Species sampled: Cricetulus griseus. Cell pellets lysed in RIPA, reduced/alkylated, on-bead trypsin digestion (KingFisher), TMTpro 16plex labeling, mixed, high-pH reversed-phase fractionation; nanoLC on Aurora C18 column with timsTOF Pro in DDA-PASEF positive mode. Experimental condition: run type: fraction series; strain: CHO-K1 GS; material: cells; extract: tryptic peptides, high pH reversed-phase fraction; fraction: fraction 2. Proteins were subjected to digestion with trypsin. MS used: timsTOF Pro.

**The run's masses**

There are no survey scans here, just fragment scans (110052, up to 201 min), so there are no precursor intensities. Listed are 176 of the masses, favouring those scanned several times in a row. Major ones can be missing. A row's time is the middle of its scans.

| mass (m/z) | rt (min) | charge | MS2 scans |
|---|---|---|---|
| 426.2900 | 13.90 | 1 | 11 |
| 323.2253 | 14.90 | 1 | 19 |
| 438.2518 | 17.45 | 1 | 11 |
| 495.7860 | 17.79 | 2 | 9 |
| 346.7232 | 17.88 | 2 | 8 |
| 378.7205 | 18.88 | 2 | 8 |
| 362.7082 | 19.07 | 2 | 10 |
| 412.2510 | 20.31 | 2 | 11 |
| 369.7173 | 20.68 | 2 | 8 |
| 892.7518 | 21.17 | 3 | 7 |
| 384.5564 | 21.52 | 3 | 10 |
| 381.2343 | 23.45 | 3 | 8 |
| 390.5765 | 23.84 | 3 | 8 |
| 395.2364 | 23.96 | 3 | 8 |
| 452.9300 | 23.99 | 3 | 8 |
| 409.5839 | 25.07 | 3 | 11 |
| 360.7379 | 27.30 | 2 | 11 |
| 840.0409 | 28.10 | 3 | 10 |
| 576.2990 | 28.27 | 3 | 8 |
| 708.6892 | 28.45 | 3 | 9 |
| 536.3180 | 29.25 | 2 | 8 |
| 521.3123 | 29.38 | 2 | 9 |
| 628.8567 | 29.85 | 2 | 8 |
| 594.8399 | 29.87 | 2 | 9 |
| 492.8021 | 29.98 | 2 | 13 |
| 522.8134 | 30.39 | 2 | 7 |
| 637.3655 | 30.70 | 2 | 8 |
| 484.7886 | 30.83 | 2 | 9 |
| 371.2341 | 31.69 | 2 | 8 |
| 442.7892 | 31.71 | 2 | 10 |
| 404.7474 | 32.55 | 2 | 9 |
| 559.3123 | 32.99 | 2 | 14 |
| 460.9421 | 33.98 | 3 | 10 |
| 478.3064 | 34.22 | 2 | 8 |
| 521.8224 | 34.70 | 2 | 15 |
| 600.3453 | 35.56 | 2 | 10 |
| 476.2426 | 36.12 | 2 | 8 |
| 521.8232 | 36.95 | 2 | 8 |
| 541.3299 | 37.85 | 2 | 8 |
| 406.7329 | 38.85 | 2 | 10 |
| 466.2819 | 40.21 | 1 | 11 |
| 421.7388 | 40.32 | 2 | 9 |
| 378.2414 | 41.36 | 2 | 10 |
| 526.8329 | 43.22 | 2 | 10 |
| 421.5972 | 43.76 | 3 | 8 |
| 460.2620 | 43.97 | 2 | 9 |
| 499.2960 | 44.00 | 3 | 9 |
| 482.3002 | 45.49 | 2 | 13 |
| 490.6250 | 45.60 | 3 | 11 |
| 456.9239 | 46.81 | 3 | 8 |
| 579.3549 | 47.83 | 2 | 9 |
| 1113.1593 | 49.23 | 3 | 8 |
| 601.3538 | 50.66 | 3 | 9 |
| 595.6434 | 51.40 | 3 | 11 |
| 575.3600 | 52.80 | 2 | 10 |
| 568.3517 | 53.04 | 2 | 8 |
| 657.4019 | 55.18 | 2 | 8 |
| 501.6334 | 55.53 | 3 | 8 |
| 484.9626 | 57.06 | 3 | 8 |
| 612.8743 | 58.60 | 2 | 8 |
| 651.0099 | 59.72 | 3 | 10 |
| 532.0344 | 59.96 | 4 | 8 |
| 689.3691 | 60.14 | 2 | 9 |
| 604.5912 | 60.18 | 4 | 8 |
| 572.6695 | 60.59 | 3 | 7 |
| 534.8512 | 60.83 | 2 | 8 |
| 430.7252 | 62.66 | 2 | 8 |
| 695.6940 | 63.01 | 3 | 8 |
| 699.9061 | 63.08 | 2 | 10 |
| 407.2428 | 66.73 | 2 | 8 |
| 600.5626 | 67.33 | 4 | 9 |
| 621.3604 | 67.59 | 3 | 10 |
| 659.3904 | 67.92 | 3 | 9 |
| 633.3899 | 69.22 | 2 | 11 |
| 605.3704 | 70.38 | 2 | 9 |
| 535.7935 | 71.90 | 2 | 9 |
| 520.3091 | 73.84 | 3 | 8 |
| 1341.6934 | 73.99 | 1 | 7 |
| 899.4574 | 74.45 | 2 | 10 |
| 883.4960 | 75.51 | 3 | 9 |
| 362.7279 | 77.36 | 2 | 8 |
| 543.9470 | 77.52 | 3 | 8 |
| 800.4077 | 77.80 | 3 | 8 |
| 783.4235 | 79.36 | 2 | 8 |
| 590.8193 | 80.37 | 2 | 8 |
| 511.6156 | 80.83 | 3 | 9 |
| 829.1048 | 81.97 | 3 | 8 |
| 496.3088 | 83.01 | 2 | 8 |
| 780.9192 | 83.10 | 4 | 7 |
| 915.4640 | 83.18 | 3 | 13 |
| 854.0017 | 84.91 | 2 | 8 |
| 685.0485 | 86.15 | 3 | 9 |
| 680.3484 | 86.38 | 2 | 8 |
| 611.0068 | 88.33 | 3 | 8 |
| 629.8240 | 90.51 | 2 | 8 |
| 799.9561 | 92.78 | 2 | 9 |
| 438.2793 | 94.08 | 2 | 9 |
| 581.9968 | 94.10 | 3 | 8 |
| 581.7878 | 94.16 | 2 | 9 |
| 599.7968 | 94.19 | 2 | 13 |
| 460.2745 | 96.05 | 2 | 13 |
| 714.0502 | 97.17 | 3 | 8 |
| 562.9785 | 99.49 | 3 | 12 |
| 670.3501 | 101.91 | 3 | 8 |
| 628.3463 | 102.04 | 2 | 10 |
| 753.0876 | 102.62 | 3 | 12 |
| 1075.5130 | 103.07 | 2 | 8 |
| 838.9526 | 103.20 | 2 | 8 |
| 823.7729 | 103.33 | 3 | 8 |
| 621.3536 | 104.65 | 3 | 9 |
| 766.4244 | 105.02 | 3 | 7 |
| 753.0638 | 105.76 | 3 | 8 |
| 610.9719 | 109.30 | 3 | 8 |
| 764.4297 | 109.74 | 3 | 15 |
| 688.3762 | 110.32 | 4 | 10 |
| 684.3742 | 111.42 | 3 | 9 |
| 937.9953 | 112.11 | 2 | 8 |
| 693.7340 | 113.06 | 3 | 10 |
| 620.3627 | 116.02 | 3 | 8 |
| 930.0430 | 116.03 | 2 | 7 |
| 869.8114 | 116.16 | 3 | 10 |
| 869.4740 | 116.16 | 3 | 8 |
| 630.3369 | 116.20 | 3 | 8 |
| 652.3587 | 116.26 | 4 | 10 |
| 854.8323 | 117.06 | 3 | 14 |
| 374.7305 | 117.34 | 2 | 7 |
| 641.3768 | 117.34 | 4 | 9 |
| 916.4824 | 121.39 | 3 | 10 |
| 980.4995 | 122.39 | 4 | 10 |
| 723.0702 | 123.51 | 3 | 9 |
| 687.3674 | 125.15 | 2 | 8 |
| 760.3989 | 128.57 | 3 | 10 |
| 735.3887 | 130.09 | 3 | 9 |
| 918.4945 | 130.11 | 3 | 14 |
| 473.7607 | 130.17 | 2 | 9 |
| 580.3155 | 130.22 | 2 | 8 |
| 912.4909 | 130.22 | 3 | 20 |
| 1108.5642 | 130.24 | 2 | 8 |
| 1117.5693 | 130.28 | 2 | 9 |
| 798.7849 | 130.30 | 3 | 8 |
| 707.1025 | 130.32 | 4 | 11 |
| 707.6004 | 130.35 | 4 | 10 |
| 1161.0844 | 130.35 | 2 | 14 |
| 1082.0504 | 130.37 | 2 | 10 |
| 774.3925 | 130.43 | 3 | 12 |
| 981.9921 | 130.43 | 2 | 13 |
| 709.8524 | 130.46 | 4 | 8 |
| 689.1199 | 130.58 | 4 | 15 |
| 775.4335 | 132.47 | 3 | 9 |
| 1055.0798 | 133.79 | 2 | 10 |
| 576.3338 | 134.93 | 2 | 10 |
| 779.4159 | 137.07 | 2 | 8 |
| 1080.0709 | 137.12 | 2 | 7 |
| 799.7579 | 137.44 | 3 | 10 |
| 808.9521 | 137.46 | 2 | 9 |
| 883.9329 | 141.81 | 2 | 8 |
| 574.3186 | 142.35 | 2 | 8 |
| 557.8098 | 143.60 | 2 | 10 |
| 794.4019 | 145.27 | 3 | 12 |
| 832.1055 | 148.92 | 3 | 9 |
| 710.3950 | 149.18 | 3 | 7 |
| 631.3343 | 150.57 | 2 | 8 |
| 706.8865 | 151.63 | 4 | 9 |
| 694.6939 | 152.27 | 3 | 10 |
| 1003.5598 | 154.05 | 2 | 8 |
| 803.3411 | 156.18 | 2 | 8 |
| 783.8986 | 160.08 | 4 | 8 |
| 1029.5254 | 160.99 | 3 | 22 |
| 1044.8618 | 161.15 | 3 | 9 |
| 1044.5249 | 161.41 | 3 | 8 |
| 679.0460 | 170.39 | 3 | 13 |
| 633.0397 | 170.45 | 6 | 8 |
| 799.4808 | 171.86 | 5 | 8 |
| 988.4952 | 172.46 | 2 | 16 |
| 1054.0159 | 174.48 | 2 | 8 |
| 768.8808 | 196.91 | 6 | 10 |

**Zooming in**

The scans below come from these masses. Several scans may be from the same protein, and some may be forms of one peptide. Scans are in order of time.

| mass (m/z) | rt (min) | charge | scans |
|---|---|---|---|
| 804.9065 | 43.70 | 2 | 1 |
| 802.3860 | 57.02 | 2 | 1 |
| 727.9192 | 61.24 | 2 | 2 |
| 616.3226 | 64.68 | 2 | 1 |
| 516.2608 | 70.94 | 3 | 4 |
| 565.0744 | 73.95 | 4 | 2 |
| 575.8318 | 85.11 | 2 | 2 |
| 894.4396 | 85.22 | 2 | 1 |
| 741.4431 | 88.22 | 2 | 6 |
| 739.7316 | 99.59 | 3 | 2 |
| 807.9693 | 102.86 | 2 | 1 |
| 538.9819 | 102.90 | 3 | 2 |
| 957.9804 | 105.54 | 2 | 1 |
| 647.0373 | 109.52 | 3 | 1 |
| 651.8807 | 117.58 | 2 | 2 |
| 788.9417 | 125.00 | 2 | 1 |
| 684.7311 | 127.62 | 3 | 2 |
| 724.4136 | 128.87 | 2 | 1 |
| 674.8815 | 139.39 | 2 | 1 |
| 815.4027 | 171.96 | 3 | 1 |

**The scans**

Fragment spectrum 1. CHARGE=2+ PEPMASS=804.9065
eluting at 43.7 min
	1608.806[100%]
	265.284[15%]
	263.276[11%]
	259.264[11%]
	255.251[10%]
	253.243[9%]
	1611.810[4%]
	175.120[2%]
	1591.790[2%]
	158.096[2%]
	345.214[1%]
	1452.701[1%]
Call: (tmtpro)-QLC(cam)GGNQAATER
Match probability: 60%
Source protein: RAN binding protein 10 (Ranbp10, A0A8C2L904), if the peptide is right
Peak labels: y1 175.12 | prec 1608.81

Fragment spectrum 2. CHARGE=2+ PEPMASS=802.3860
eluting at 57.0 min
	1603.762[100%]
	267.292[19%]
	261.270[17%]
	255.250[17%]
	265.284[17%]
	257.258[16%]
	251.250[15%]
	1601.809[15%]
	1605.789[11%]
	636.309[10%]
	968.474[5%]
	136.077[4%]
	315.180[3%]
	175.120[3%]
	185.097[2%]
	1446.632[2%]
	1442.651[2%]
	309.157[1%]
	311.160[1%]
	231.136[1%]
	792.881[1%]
Call: (tmtpro)-SGYGPSDGPSYGR
Match probability: 60%
Source protein: BAG family molecular chaperone regulator 4 (Bag4, G3H1I8), if the peptide is right
Peak labels: y1 175.12 | y6 636.31 | b7 968.47 | prec 1603.76 | imm. Y 136.08

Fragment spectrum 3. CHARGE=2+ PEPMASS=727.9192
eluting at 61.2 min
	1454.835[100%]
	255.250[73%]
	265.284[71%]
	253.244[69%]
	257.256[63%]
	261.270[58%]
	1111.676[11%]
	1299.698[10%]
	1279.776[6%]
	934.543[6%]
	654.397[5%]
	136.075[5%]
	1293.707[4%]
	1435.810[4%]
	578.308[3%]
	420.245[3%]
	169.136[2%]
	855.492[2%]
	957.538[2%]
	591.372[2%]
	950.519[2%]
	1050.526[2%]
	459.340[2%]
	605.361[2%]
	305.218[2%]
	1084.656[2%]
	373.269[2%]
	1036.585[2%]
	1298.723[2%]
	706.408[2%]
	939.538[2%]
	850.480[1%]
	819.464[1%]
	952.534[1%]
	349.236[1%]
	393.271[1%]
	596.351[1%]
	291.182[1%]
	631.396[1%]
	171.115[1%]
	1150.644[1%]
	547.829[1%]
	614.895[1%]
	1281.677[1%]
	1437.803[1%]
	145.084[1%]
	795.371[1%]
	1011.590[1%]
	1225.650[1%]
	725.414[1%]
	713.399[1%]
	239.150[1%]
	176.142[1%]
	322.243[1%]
Call: (tmtpro)-DTGK(tmtpro)TPVE
Match probability: 60%
Source protein: Small ribosomal subunit protein uS10 (I79_017563, G3I2D3), if the peptide is right
Peak labels: y6 934.54 | b1 420.25 | b3 578.31 | b5 1111.68 | b7^2 654.40 | b5-NH3^2 547.83 | b6-NH3^2 596.35 | prec 1454.84 | whole tag 305.22

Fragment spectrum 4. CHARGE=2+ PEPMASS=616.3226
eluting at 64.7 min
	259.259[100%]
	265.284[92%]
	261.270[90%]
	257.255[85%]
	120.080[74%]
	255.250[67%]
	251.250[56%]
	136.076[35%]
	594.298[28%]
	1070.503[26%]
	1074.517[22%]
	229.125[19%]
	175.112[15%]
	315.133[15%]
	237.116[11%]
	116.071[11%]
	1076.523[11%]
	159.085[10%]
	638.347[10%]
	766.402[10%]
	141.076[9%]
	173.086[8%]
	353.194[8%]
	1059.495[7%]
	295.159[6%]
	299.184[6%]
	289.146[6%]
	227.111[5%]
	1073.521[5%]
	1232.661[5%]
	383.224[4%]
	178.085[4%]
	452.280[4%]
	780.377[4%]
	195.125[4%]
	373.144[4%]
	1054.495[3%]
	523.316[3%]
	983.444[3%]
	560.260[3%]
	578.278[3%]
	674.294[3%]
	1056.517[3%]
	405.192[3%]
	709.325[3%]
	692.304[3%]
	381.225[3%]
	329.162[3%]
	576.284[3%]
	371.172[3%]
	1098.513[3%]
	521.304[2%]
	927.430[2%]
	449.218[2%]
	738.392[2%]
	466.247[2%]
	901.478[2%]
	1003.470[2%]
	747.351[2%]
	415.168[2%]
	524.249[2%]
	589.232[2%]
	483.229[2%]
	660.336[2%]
Call: (tmtpro)-FADQYGAR
Match probability: 98%
Source protein: Solute carrier family 22 member 18 (I79_015902, G3HXY6)
Peak labels: y4 466.25 | y5 594.30 | y6 709.33 | y7 780.38 | b1 452.28 | b2 523.32 | b3 638.35 | b4 766.40 | y2-NH3 229.13 | y4-NH3 449.22 | y6-NH3 692.30 | imm. F 120.08 | imm. Y 136.08

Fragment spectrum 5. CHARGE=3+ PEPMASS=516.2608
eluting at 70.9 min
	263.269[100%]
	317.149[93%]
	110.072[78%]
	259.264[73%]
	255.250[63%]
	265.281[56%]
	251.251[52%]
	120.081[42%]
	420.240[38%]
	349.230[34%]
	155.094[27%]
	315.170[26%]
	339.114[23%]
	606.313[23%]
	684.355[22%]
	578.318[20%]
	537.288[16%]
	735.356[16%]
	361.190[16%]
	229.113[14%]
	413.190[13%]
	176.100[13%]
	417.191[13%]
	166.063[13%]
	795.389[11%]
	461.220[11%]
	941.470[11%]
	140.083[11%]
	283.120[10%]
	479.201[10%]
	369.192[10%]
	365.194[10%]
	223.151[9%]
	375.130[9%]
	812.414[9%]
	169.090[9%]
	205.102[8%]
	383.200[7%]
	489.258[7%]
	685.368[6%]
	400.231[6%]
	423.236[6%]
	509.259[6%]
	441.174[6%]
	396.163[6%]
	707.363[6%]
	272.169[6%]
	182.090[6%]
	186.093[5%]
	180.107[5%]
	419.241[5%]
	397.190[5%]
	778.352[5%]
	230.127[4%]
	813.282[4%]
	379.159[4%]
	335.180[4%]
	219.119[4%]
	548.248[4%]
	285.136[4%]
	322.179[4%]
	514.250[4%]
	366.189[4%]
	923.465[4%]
Call: (tmtpro)-DWEQFHQPR
Match probability: 99%
Source protein: dCTP pyrophosphatase 1 (Dctpp1, A0A061I8E5)
Peak labels: y2 272.17 | y3 400.23 | y4 537.29 | y5 684.36 | y6 812.41 | y7 941.47 | b1 420.24 | b2 606.31 | b3 735.36 | y3-NH3 383.20 | y6-NH3 795.39 | y7-H2O 923.47 | a2 578.32 | a3 707.36 | int(QFH) 413.19 | imm. H 110.07 | imm. F 120.08

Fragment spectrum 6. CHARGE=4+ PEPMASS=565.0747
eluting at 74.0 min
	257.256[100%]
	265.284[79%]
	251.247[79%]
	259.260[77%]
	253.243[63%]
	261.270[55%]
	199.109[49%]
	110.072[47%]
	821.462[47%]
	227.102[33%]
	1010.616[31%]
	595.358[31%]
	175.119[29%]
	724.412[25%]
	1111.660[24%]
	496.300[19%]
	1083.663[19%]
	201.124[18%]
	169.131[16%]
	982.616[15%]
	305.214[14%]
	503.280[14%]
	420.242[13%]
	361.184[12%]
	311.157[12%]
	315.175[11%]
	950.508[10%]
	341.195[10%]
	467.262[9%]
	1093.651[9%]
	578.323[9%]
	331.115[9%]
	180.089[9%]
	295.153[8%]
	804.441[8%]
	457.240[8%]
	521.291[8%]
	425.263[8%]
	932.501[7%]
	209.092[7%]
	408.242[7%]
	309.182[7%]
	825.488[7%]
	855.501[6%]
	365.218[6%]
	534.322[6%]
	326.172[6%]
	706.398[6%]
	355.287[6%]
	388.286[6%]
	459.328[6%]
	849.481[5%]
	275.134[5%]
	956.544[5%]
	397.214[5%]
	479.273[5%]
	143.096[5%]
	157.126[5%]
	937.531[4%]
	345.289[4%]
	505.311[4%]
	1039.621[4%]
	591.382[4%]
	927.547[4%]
Call: (tmtpro)-DTGK(tmtpro)TPVEPEVAIHR
Match probability: 99%
Source protein: Small ribosomal subunit protein uS10 (I79_017563, G3I2D3)
Peak labels: y1 175.12 | y3 425.26 | y4 496.30 | y6 724.41 | y7 821.46 | y8 950.51 | b1 420.24 | b2 521.29 | b4 1010.62 | b5 1111.66 | y2-NH3 295.15 | y4-NH3 479.27 | y6-H2O 706.40 | y7-NH3 804.44 | y8-H2O 932.50 | b2-H2O 503.28 | b5-H2O 1093.65 | a4 982.62 | a5 1083.66 | int(PVE) 326.17 | int(TGK(tmtpro)) 591.38 | imm. H 110.07 | whole tag 305.21

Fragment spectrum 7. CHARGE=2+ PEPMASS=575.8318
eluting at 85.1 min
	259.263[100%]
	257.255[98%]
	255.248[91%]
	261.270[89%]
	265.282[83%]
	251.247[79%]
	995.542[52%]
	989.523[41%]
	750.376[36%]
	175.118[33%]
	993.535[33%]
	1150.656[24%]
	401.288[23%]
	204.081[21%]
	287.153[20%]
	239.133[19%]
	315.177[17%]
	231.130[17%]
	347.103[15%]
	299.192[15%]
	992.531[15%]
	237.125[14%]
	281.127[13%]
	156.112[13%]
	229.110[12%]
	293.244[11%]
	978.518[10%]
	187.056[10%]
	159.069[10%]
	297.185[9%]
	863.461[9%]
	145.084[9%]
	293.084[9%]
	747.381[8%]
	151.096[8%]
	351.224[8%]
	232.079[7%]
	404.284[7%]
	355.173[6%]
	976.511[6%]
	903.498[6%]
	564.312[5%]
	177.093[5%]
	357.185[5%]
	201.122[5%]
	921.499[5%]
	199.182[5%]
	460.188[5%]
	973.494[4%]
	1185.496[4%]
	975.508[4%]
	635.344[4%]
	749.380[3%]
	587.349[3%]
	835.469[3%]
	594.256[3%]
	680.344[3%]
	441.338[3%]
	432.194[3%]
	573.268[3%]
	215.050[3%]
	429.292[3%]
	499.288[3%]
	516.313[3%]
Call: (tmtpro)-VC(cam)ADLIR
Match probability: 45%
Alternatives: (tmtpro)-VC(cam)ADIIR [45%]
Source protein: Small ribosomal subunit protein uS10 (I79_017563, G3I2D3)
Peak labels for the leading candidate: y1 175.12 | y3 401.29 | y4 516.31 | y5 587.35 | y6 747.38 | b1 404.28 | b2 564.31 | b3 635.34 | b4 750.38 | b5 863.46 | y4-NH3 499.29 | a5 835.47 | prec 1150.66

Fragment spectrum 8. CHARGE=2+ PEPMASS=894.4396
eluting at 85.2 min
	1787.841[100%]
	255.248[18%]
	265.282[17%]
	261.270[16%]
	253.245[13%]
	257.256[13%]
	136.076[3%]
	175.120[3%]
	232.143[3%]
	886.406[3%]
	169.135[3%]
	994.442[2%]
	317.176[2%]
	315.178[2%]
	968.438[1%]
Call: (tmtpro)-LNFDSSPTSSTDGR
Match probability: 60%
Source protein: CDC42 effector protein 1 (Cdc42ep1, A0A3L7I2A7), if the peptide is right
Peak labels: y1 175.12 | y2 232.14 | y10 994.44

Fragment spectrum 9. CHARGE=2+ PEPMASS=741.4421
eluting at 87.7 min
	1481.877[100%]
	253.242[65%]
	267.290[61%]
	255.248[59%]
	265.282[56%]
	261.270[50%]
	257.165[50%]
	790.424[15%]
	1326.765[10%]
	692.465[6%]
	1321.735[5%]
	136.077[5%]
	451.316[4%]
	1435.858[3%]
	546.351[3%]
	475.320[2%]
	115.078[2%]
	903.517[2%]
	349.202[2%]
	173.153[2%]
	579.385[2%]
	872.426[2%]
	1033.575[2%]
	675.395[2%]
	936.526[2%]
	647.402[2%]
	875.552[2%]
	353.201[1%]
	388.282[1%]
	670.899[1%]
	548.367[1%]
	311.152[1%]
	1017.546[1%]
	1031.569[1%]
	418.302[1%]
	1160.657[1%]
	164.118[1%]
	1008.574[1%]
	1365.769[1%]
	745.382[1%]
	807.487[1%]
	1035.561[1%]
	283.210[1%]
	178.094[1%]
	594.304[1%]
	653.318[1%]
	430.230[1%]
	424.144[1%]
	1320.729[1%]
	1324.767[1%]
Call: (tmtpro)-GLAEDIQK(tmtpro)
Match probability: 80%
Source protein: Biliverdin reductase A (Blvra, A0A8C2QCP6), if the peptide is right
Peak labels: y1 451.32 | y2 579.39 | y3 692.47 | y4 807.49 | y5 936.53 | b2 475.32 | b3 546.35 | b4 675.40 | b5 790.42 | b6 903.52 | b7 1031.57 | a4 647.40 | prec 1481.88

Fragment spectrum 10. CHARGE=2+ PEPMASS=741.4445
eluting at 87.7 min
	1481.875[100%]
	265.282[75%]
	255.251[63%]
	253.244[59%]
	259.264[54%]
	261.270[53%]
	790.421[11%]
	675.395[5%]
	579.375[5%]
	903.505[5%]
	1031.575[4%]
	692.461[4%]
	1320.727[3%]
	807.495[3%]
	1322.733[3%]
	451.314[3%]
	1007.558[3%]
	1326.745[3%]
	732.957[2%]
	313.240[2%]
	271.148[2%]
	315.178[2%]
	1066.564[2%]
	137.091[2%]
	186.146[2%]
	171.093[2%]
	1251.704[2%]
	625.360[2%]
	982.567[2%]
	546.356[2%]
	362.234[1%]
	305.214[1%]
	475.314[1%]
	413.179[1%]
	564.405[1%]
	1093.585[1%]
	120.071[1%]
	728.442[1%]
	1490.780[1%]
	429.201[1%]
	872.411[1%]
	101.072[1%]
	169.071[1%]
Call: (tmtpro)-GLAEDIQK(tmtpro)
Match probability: 90%
Source protein: Biliverdin reductase A (Blvra, A0A8C2QCP6)
Peak labels: y1 451.31 | y2 579.38 | y3 692.46 | y4 807.50 | y6 1007.56 | b1 362.23 | b2 475.31 | b3 546.36 | b4 675.40 | b5 790.42 | b6 903.51 | b7 1031.58 | prec 1481.88 | whole tag 305.21

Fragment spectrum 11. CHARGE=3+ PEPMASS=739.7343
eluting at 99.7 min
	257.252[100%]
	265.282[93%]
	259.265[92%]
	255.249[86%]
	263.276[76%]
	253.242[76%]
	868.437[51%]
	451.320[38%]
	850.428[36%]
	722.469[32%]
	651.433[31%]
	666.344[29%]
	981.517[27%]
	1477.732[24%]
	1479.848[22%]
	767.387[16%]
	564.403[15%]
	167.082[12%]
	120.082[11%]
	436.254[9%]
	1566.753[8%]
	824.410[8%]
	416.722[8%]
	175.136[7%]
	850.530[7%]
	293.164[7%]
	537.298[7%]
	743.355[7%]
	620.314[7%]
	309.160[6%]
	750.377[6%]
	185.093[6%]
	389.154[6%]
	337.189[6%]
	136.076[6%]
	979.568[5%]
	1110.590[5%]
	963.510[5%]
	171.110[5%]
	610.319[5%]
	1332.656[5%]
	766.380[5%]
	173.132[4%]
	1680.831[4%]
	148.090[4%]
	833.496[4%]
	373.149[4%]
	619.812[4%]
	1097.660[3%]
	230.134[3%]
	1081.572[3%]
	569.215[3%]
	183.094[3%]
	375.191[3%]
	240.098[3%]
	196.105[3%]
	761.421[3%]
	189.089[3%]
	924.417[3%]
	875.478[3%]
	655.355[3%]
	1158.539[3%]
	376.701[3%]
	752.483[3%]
Call: (tmtpro)-MTETTIQEEQASIK(tmtpro)
Match probability: 99%
Source protein: RAN binding protein 10 (Ranbp10, A0A8C2L904)
Peak labels: y1 451.32 | y2 564.40 | y3 651.43 | y4 722.47 | y5 850.53 | y6 979.57 | b1 436.25 | b2 537.30 | b3 666.34 | b4 767.39 | b5 868.44 | b6 981.52 | b11 1566.75 | y5-NH3 833.50 | y8-NH3^2 610.32 | b5-H2O 850.43 | b6-H2O 963.51 | b10-H2O 1477.73

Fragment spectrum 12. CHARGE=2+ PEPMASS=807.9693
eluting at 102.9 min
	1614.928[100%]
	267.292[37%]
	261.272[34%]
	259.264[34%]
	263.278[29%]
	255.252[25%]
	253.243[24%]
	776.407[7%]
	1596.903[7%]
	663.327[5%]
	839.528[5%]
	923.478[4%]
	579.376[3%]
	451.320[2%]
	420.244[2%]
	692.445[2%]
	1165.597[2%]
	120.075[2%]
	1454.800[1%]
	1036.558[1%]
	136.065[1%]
Call: (tmtpro)-DQDIFIQK(tmtpro)
Match probability: 90%
Source protein: Biliverdin reductase A (Blvra, A0A8C2QCP6)
Peak labels: y1 451.32 | y2 579.38 | y4 839.53 | b1 420.24 | b3 663.33 | b4 776.41 | b5 923.48 | b6 1036.56 | prec 1614.93

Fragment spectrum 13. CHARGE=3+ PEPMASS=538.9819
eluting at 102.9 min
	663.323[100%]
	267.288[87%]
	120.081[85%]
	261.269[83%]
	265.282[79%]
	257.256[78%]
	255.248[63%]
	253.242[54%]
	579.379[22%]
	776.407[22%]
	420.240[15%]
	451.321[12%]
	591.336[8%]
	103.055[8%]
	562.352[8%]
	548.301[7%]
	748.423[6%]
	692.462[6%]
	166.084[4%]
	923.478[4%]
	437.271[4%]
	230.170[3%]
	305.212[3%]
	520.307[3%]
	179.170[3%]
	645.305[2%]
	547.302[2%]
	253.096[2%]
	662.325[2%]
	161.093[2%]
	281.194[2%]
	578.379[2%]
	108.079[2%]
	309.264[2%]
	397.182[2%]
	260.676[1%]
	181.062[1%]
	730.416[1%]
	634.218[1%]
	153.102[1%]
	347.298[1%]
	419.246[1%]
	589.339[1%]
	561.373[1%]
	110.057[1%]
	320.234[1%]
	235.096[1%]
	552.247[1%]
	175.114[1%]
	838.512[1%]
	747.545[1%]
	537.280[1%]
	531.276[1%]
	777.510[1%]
Same neutral mass as scan 12, in a different charge state and at about the same time. The peaks in common include scan 12's b1, b3, b4, b5, y1 and y2.
Call: (tmtpro)-DQDIFIQK(tmtpro)
Match probability: 99%
Source protein: Biliverdin reductase A (Blvra, A0A8C2QCP6)
Peak labels: y1 451.32 | y2 579.38 | y3 692.46 | b1 420.24 | b2 548.30 | b3 663.32 | b4 776.41 | b5 923.48 | y2-NH3 562.35 | y7-H2O^2 589.34 | b2-NH3 531.28 | b3-H2O 645.31 | a2 520.31 | imm. F 120.08 | whole tag 305.21

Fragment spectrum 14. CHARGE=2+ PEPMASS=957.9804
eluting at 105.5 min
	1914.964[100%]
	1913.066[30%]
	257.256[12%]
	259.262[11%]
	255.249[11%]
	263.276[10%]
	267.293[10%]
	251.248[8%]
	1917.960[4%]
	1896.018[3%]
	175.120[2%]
Call: (tmtpro)-QFVEMVNGTDSEVR
Match probability: 60%
Source protein: RAN binding protein 10 (Ranbp10, A0A8C2L904), if the peptide is right
Peak labels: y1 175.12 | prec 1914.96

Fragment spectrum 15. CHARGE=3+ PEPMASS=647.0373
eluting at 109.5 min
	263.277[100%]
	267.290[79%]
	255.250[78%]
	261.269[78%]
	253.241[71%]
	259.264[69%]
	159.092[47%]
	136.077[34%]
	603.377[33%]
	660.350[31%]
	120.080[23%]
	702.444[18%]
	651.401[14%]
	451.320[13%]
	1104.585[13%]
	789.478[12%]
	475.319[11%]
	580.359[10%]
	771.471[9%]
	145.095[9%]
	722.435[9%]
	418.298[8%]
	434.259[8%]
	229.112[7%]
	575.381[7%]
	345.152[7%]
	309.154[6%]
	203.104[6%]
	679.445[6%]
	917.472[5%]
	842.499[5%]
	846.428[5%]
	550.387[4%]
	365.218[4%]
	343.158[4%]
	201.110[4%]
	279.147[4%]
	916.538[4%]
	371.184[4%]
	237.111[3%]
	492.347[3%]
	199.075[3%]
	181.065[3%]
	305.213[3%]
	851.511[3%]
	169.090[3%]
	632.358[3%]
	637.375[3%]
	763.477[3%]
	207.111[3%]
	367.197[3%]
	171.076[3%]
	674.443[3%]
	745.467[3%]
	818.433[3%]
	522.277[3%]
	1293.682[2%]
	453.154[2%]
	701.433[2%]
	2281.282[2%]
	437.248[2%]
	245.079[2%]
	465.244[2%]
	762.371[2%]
Call: (tmtpro)-LGQVSAEDLAAEK(tmtpro)
Match probability: 99%
Source protein: Biliverdin reductase A (Blvra, A0A8C2QCP6)
Peak labels: y1 451.32 | y2 580.36 | y3 651.40 | y4 722.44 | b1 418.30 | b2 475.32 | b3 603.38 | b4 702.44 | b5 789.48 | b8 1104.59 | y10-NH3^2 660.35 | b5-H2O 771.47 | b6-H2O 842.50 | a3 575.38 | whole tag 305.21

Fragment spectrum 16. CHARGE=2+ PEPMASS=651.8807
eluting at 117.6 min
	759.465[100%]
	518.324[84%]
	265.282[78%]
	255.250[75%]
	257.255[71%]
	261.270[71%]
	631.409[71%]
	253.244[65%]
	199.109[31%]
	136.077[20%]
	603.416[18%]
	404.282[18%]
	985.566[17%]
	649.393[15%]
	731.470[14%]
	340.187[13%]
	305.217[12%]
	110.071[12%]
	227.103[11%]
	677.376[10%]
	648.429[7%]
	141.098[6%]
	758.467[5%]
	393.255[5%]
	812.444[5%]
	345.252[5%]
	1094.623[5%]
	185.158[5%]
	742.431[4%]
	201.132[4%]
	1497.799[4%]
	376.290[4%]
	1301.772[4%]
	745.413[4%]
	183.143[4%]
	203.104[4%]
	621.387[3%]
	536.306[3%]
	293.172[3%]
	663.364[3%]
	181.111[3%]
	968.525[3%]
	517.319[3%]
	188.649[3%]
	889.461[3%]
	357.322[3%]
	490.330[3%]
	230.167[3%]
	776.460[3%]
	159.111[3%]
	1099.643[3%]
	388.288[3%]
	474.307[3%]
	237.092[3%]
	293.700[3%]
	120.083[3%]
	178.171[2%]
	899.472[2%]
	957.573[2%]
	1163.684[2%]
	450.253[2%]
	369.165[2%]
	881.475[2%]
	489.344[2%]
Call: (tmtpro)-VNIQPELVS
Match probability: 95%
Source protein: Geranylgeranyl transferase type-2 subunit beta (H671_1g2461, A0A061INY2)
Peak labels: y8 899.47 | b1 404.28 | b2 518.32 | b3 631.41 | b4 759.47 | b6 985.57 | y8-H2O 881.48 | b6-NH3 968.53 | a1 376.29 | a2 490.33 | a3 603.42 | a4 731.47 | int(PEL) 340.19

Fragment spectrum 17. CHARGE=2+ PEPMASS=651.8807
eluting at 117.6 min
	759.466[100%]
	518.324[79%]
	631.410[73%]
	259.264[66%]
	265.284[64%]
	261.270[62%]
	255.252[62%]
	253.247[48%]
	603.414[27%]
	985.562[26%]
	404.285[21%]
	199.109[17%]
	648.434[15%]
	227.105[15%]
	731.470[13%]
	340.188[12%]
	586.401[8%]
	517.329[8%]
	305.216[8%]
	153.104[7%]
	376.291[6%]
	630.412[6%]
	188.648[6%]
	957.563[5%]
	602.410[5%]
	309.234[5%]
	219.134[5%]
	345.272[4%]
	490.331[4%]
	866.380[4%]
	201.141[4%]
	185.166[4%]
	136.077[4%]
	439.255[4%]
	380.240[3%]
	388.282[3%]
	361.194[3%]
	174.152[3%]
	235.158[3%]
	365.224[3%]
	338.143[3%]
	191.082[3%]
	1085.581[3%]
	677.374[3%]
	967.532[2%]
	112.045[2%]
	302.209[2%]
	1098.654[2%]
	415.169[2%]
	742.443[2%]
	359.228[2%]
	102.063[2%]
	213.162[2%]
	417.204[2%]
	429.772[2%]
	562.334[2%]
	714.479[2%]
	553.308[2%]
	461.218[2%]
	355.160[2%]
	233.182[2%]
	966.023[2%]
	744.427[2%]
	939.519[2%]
The same precursor as scan 16 and at about the same time. Recurring here: that scan's b1, b2, b3, b4 and b6.
Call: (tmtpro)-VNIQPELVS
Match probability: 95%
Source protein: Geranylgeranyl transferase type-2 subunit beta (H671_1g2461, A0A061INY2)
Peak labels: b1 404.29 | b2 518.32 | b3 631.41 | b4 759.47 | b6 985.56 | b7 1098.65 | b4-NH3 742.44 | a1 376.29 | a2 490.33 | a3 603.41 | a4 731.47 | a6 957.56 | int(PEL) 340.19 | int(QPE) 355.16 | int(PELV) 439.26 | whole tag 305.22

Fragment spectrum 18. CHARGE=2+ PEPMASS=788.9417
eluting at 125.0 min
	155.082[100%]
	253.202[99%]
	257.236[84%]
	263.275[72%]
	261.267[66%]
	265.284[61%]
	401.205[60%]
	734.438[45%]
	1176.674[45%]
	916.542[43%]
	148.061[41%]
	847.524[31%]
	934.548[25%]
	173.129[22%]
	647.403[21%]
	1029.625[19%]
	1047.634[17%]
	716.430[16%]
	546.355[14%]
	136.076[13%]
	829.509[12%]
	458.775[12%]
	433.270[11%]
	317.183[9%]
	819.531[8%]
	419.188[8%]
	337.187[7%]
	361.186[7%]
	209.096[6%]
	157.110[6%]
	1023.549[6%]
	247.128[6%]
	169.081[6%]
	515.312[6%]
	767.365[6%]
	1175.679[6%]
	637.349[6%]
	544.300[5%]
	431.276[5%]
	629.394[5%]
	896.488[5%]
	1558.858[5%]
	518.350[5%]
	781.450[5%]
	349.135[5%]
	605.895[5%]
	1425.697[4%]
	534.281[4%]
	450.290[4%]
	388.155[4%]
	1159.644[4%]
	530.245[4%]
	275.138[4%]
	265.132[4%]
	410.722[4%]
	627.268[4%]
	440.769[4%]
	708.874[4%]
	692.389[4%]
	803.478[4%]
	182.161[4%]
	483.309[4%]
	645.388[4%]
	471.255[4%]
Call: (tmtpro)-QITSISIEPGVE
Match probability: 99%
Source protein: Small ribosomal subunit protein uS10 (I79_017563, G3I2D3)
Peak labels: y1 148.06 | y2 247.13 | y4 401.21 | y5 530.25 | b1 433.27 | b2 546.36 | b3 647.40 | b4 734.44 | b5 847.52 | b6 934.55 | b7 1047.63 | b8 1176.67 | b3-H2O 629.39 | b4-H2O 716.43 | b5-H2O 829.51 | b6-H2O 916.54 | b7-H2O 1029.63 | b8-NH3 1159.64

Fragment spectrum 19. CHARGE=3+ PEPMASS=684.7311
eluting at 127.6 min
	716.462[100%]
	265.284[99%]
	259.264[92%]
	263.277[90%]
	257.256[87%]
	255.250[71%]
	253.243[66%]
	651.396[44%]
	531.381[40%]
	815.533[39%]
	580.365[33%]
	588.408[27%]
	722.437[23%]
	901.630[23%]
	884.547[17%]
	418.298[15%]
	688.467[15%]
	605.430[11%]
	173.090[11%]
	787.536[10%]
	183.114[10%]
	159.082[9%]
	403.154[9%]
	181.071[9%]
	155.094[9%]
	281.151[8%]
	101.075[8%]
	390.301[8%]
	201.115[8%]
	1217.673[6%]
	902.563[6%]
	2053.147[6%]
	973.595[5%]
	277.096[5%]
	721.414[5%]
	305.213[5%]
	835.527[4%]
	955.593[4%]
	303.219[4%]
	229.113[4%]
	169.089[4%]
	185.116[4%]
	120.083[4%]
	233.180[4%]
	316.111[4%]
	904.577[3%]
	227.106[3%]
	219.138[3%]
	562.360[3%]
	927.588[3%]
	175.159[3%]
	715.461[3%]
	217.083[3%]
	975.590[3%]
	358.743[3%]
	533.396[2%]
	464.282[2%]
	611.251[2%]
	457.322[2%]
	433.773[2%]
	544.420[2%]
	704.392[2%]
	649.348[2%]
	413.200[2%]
Compared with scan 15, this peptide measures about 113.08 Da heavier. Recurring here: that scan's b1, y2, y3 and y4. Shifted by that mass: scan 15's b2 to 588.41 (b3 here), b3 to 716.46 (b4 here), b4 to 815.53 (b5 here), b5 to 902.56 (b6 here), b8 to 1217.67 (b9 here).
Call: (tmtpro)-LLGQVSAEDLAAEK(tmtpro)
Match probability: 99%
Source protein: Biliverdin reductase A (Blvra, A0A8C2QCP6)
Peak labels: y2 580.37 | y3 651.40 | y4 722.44 | y5 835.53 | b1 418.30 | b2 531.38 | b3 588.41 | b4 716.46 | b5 815.53 | b6 902.56 | b7 973.60 | b9 1217.67 | y2-H2O 562.36 | b6-H2O 884.55 | b7-H2O 955.59 | a1 390.30 | a4 688.47 | a5 787.54 | whole tag 305.21

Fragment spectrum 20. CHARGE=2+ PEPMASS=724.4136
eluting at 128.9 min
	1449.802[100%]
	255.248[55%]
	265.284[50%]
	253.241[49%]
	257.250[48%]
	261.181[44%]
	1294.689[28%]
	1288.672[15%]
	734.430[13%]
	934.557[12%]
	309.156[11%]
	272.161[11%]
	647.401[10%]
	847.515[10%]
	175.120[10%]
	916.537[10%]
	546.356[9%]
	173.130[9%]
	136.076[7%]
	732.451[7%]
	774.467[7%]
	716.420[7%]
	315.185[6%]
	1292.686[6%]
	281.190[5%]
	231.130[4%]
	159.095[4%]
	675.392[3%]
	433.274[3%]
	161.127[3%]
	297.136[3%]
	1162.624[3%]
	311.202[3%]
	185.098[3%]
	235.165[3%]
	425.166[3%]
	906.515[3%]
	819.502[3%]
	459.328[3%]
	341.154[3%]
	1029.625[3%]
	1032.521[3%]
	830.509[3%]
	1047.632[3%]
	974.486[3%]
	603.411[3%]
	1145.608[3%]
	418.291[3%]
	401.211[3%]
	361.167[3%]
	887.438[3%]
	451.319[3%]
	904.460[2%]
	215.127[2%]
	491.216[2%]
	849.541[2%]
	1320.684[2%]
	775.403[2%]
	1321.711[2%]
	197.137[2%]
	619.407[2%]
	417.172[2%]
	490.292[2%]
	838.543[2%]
Relative to scan 18, this peptide measures about 129.06 Da lighter. The peaks in common include scan 18's b1, b2, b3, b4, b5, b6 and b7.
Call: (tmtpro)-QITSISIEPGV
Match probability: 90%
Source protein: Small ribosomal subunit protein uS10 (I79_017563, G3I2D3)
Peak labels: y3 272.16 | y4 401.21 | b1 433.27 | b2 546.36 | b3 647.40 | b4 734.43 | b5 847.52 | b6 934.56 | b7 1047.63 | b4-H2O 716.42 | b5-NH3 830.51 | b6-H2O 916.54 | b7-H2O 1029.63 | a3 619.41

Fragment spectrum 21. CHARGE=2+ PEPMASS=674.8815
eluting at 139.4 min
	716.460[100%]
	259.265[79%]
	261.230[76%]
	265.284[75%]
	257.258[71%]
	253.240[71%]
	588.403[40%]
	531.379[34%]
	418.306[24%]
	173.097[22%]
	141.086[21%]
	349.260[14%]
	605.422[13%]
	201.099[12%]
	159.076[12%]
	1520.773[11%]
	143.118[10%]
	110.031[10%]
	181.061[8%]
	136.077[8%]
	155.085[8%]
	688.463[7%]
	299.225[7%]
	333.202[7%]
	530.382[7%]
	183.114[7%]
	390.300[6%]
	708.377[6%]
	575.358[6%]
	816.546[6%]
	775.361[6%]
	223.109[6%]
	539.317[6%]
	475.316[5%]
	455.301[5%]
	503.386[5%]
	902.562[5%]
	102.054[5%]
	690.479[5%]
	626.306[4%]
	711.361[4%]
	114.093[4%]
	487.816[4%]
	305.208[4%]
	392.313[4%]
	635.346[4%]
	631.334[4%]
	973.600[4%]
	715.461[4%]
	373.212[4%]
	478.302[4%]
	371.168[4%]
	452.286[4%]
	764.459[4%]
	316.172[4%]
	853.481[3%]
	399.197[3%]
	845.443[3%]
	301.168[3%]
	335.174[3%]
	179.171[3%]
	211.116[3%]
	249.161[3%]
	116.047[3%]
Against scan 19, the neutral mass is about 703.42 Da lighter. Recurring here: that scan's b2, b3, b4, b6 and b7.
Call: (tmtpro)-LLGQVSAEDL
Match probability: 98%
Source protein: Biliverdin reductase A (Blvra, A0A8C2QCP6)
Peak labels: b2 531.38 | b3 588.40 | b4 716.46 | b6 902.56 | b7 973.60 | a1 390.30 | a2 503.39 | a4 688.46 | imm. E 102.05

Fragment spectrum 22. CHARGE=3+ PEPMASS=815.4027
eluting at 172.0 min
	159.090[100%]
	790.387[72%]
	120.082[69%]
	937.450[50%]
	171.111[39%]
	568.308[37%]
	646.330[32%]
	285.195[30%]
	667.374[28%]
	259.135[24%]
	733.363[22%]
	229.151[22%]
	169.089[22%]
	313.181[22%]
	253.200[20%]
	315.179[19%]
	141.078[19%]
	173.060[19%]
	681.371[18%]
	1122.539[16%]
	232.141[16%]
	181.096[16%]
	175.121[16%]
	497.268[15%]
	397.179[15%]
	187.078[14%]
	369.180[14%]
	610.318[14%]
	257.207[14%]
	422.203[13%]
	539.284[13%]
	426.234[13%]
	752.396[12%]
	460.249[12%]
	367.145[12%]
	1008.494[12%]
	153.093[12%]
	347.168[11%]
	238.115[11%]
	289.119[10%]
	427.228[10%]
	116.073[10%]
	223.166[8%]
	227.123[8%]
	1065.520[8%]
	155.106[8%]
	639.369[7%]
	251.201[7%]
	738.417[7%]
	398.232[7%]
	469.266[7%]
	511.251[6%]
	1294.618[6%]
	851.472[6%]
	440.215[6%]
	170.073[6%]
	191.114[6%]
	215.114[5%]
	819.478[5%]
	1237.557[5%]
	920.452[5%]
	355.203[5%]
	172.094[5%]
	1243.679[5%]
Call: (ac)-AAPTGVAAAVLGEGDGGAFGSWLDGR
Match probability: 99%
Source protein: a variant or close relative of Coiled-coil domain-containing protein 43 (I79_011599, G3HLK9)
Peak labels: y1 175.12 | y2 232.14 | y3 347.17 | y4 460.25 | y5 646.33 | y6 733.36 | y7 790.39 | y8 937.45 | y9 1008.49 | y10 1065.52 | y11 1122.54 | y12 1237.56 | b5 440.22 | b6 539.28 | b7 610.32 | b9 752.40 | b10 851.47 | y2-NH3 215.11 | b5-H2O 422.20 | int(PTGVA) 426.23 | imm. F 120.08 | imm. W 159.09

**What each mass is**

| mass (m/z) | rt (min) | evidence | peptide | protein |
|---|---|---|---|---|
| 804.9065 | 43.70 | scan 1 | (tmtpro)-QLC(cam)GGNQAATER (uncertain) | Ranbp10, if the peptide is right |
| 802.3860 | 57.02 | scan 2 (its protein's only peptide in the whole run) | (tmtpro)-SGYGPSDGPSYGR (uncertain) | Bag4, if the peptide is right (rests on one peptide) |
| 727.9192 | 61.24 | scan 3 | (tmtpro)-DTGK(tmtpro)TPVE (uncertain) | Small ribosomal subunit protein uS10 (G3I2D3), if the peptide is right |
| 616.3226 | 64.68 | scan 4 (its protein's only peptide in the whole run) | (tmtpro)-FADQYGAR | Solute carrier family 22 member 18 (G3HXY6) (rests on one peptide) |
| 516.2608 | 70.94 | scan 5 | (tmtpro)-DWEQFHQPR | Dctpp1 |
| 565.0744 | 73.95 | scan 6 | (tmtpro)-DTGK(tmtpro)TPVEPEVAIHR | Small ribosomal subunit protein uS10 (G3I2D3) |
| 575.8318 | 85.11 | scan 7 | (tmtpro)-VC(cam)ADLIR (I or L uncertain) | Small ribosomal subunit protein uS10 (G3I2D3) |
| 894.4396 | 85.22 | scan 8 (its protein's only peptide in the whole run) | (tmtpro)-LNFDSSPTSSTDGR (uncertain) | Cdc42ep1, if the peptide is right (rests on one peptide) |
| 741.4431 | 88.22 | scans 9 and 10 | (tmtpro)-GLAEDIQK(tmtpro) | Blvra |
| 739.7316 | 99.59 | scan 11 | (tmtpro)-MTETTIQEEQASIK(tmtpro) | Ranbp10 |
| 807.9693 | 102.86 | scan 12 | (tmtpro)-DQDIFIQK(tmtpro) | Blvra |
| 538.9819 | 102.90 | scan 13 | (tmtpro)-DQDIFIQK(tmtpro) | Blvra |
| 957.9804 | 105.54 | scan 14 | (tmtpro)-QFVEMVNGTDSEVR (uncertain) | Ranbp10, if the peptide is right |
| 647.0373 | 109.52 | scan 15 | (tmtpro)-LGQVSAEDLAAEK(tmtpro) | Blvra |
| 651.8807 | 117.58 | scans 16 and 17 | (tmtpro)-VNIQPELVS | Geranylgeranyl transferase type-2 subunit beta (A0A061INY2) |
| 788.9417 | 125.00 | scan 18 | (tmtpro)-QITSISIEPGVE | Small ribosomal subunit protein uS10 (G3I2D3) |
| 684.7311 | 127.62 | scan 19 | (tmtpro)-LLGQVSAEDLAAEK(tmtpro) | Blvra |
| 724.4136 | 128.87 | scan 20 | (tmtpro)-QITSISIEPGV | Small ribosomal subunit protein uS10 (G3I2D3) |
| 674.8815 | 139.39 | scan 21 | (tmtpro)-LLGQVSAEDL | Blvra |
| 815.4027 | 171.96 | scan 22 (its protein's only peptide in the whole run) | (ac)-AAPTGVAAAVLGEGDGGAFGSWLDGR | a variant or close relative of Coiled-coil domain-containing protein 43 (G3HLK9) (rests on one peptide) |

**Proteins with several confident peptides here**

- Scans 6, 7, 18 and 20: 4 peptides of Small ribosomal subunit protein uS10 (I79_017563, G3I2D3). These scans cover residues 22-36, 52-58 and 117-128 of its 136 residues. Scan 3 may belong here too.
- Scans 10, 12, 13, 15, 19 and 21: 5 peptides of Biliverdin reductase A (Blvra, A0A8C2QCP6). These scans cover residues 253-274 and 282-289 of its 295 residues. Scan 9 may belong here too.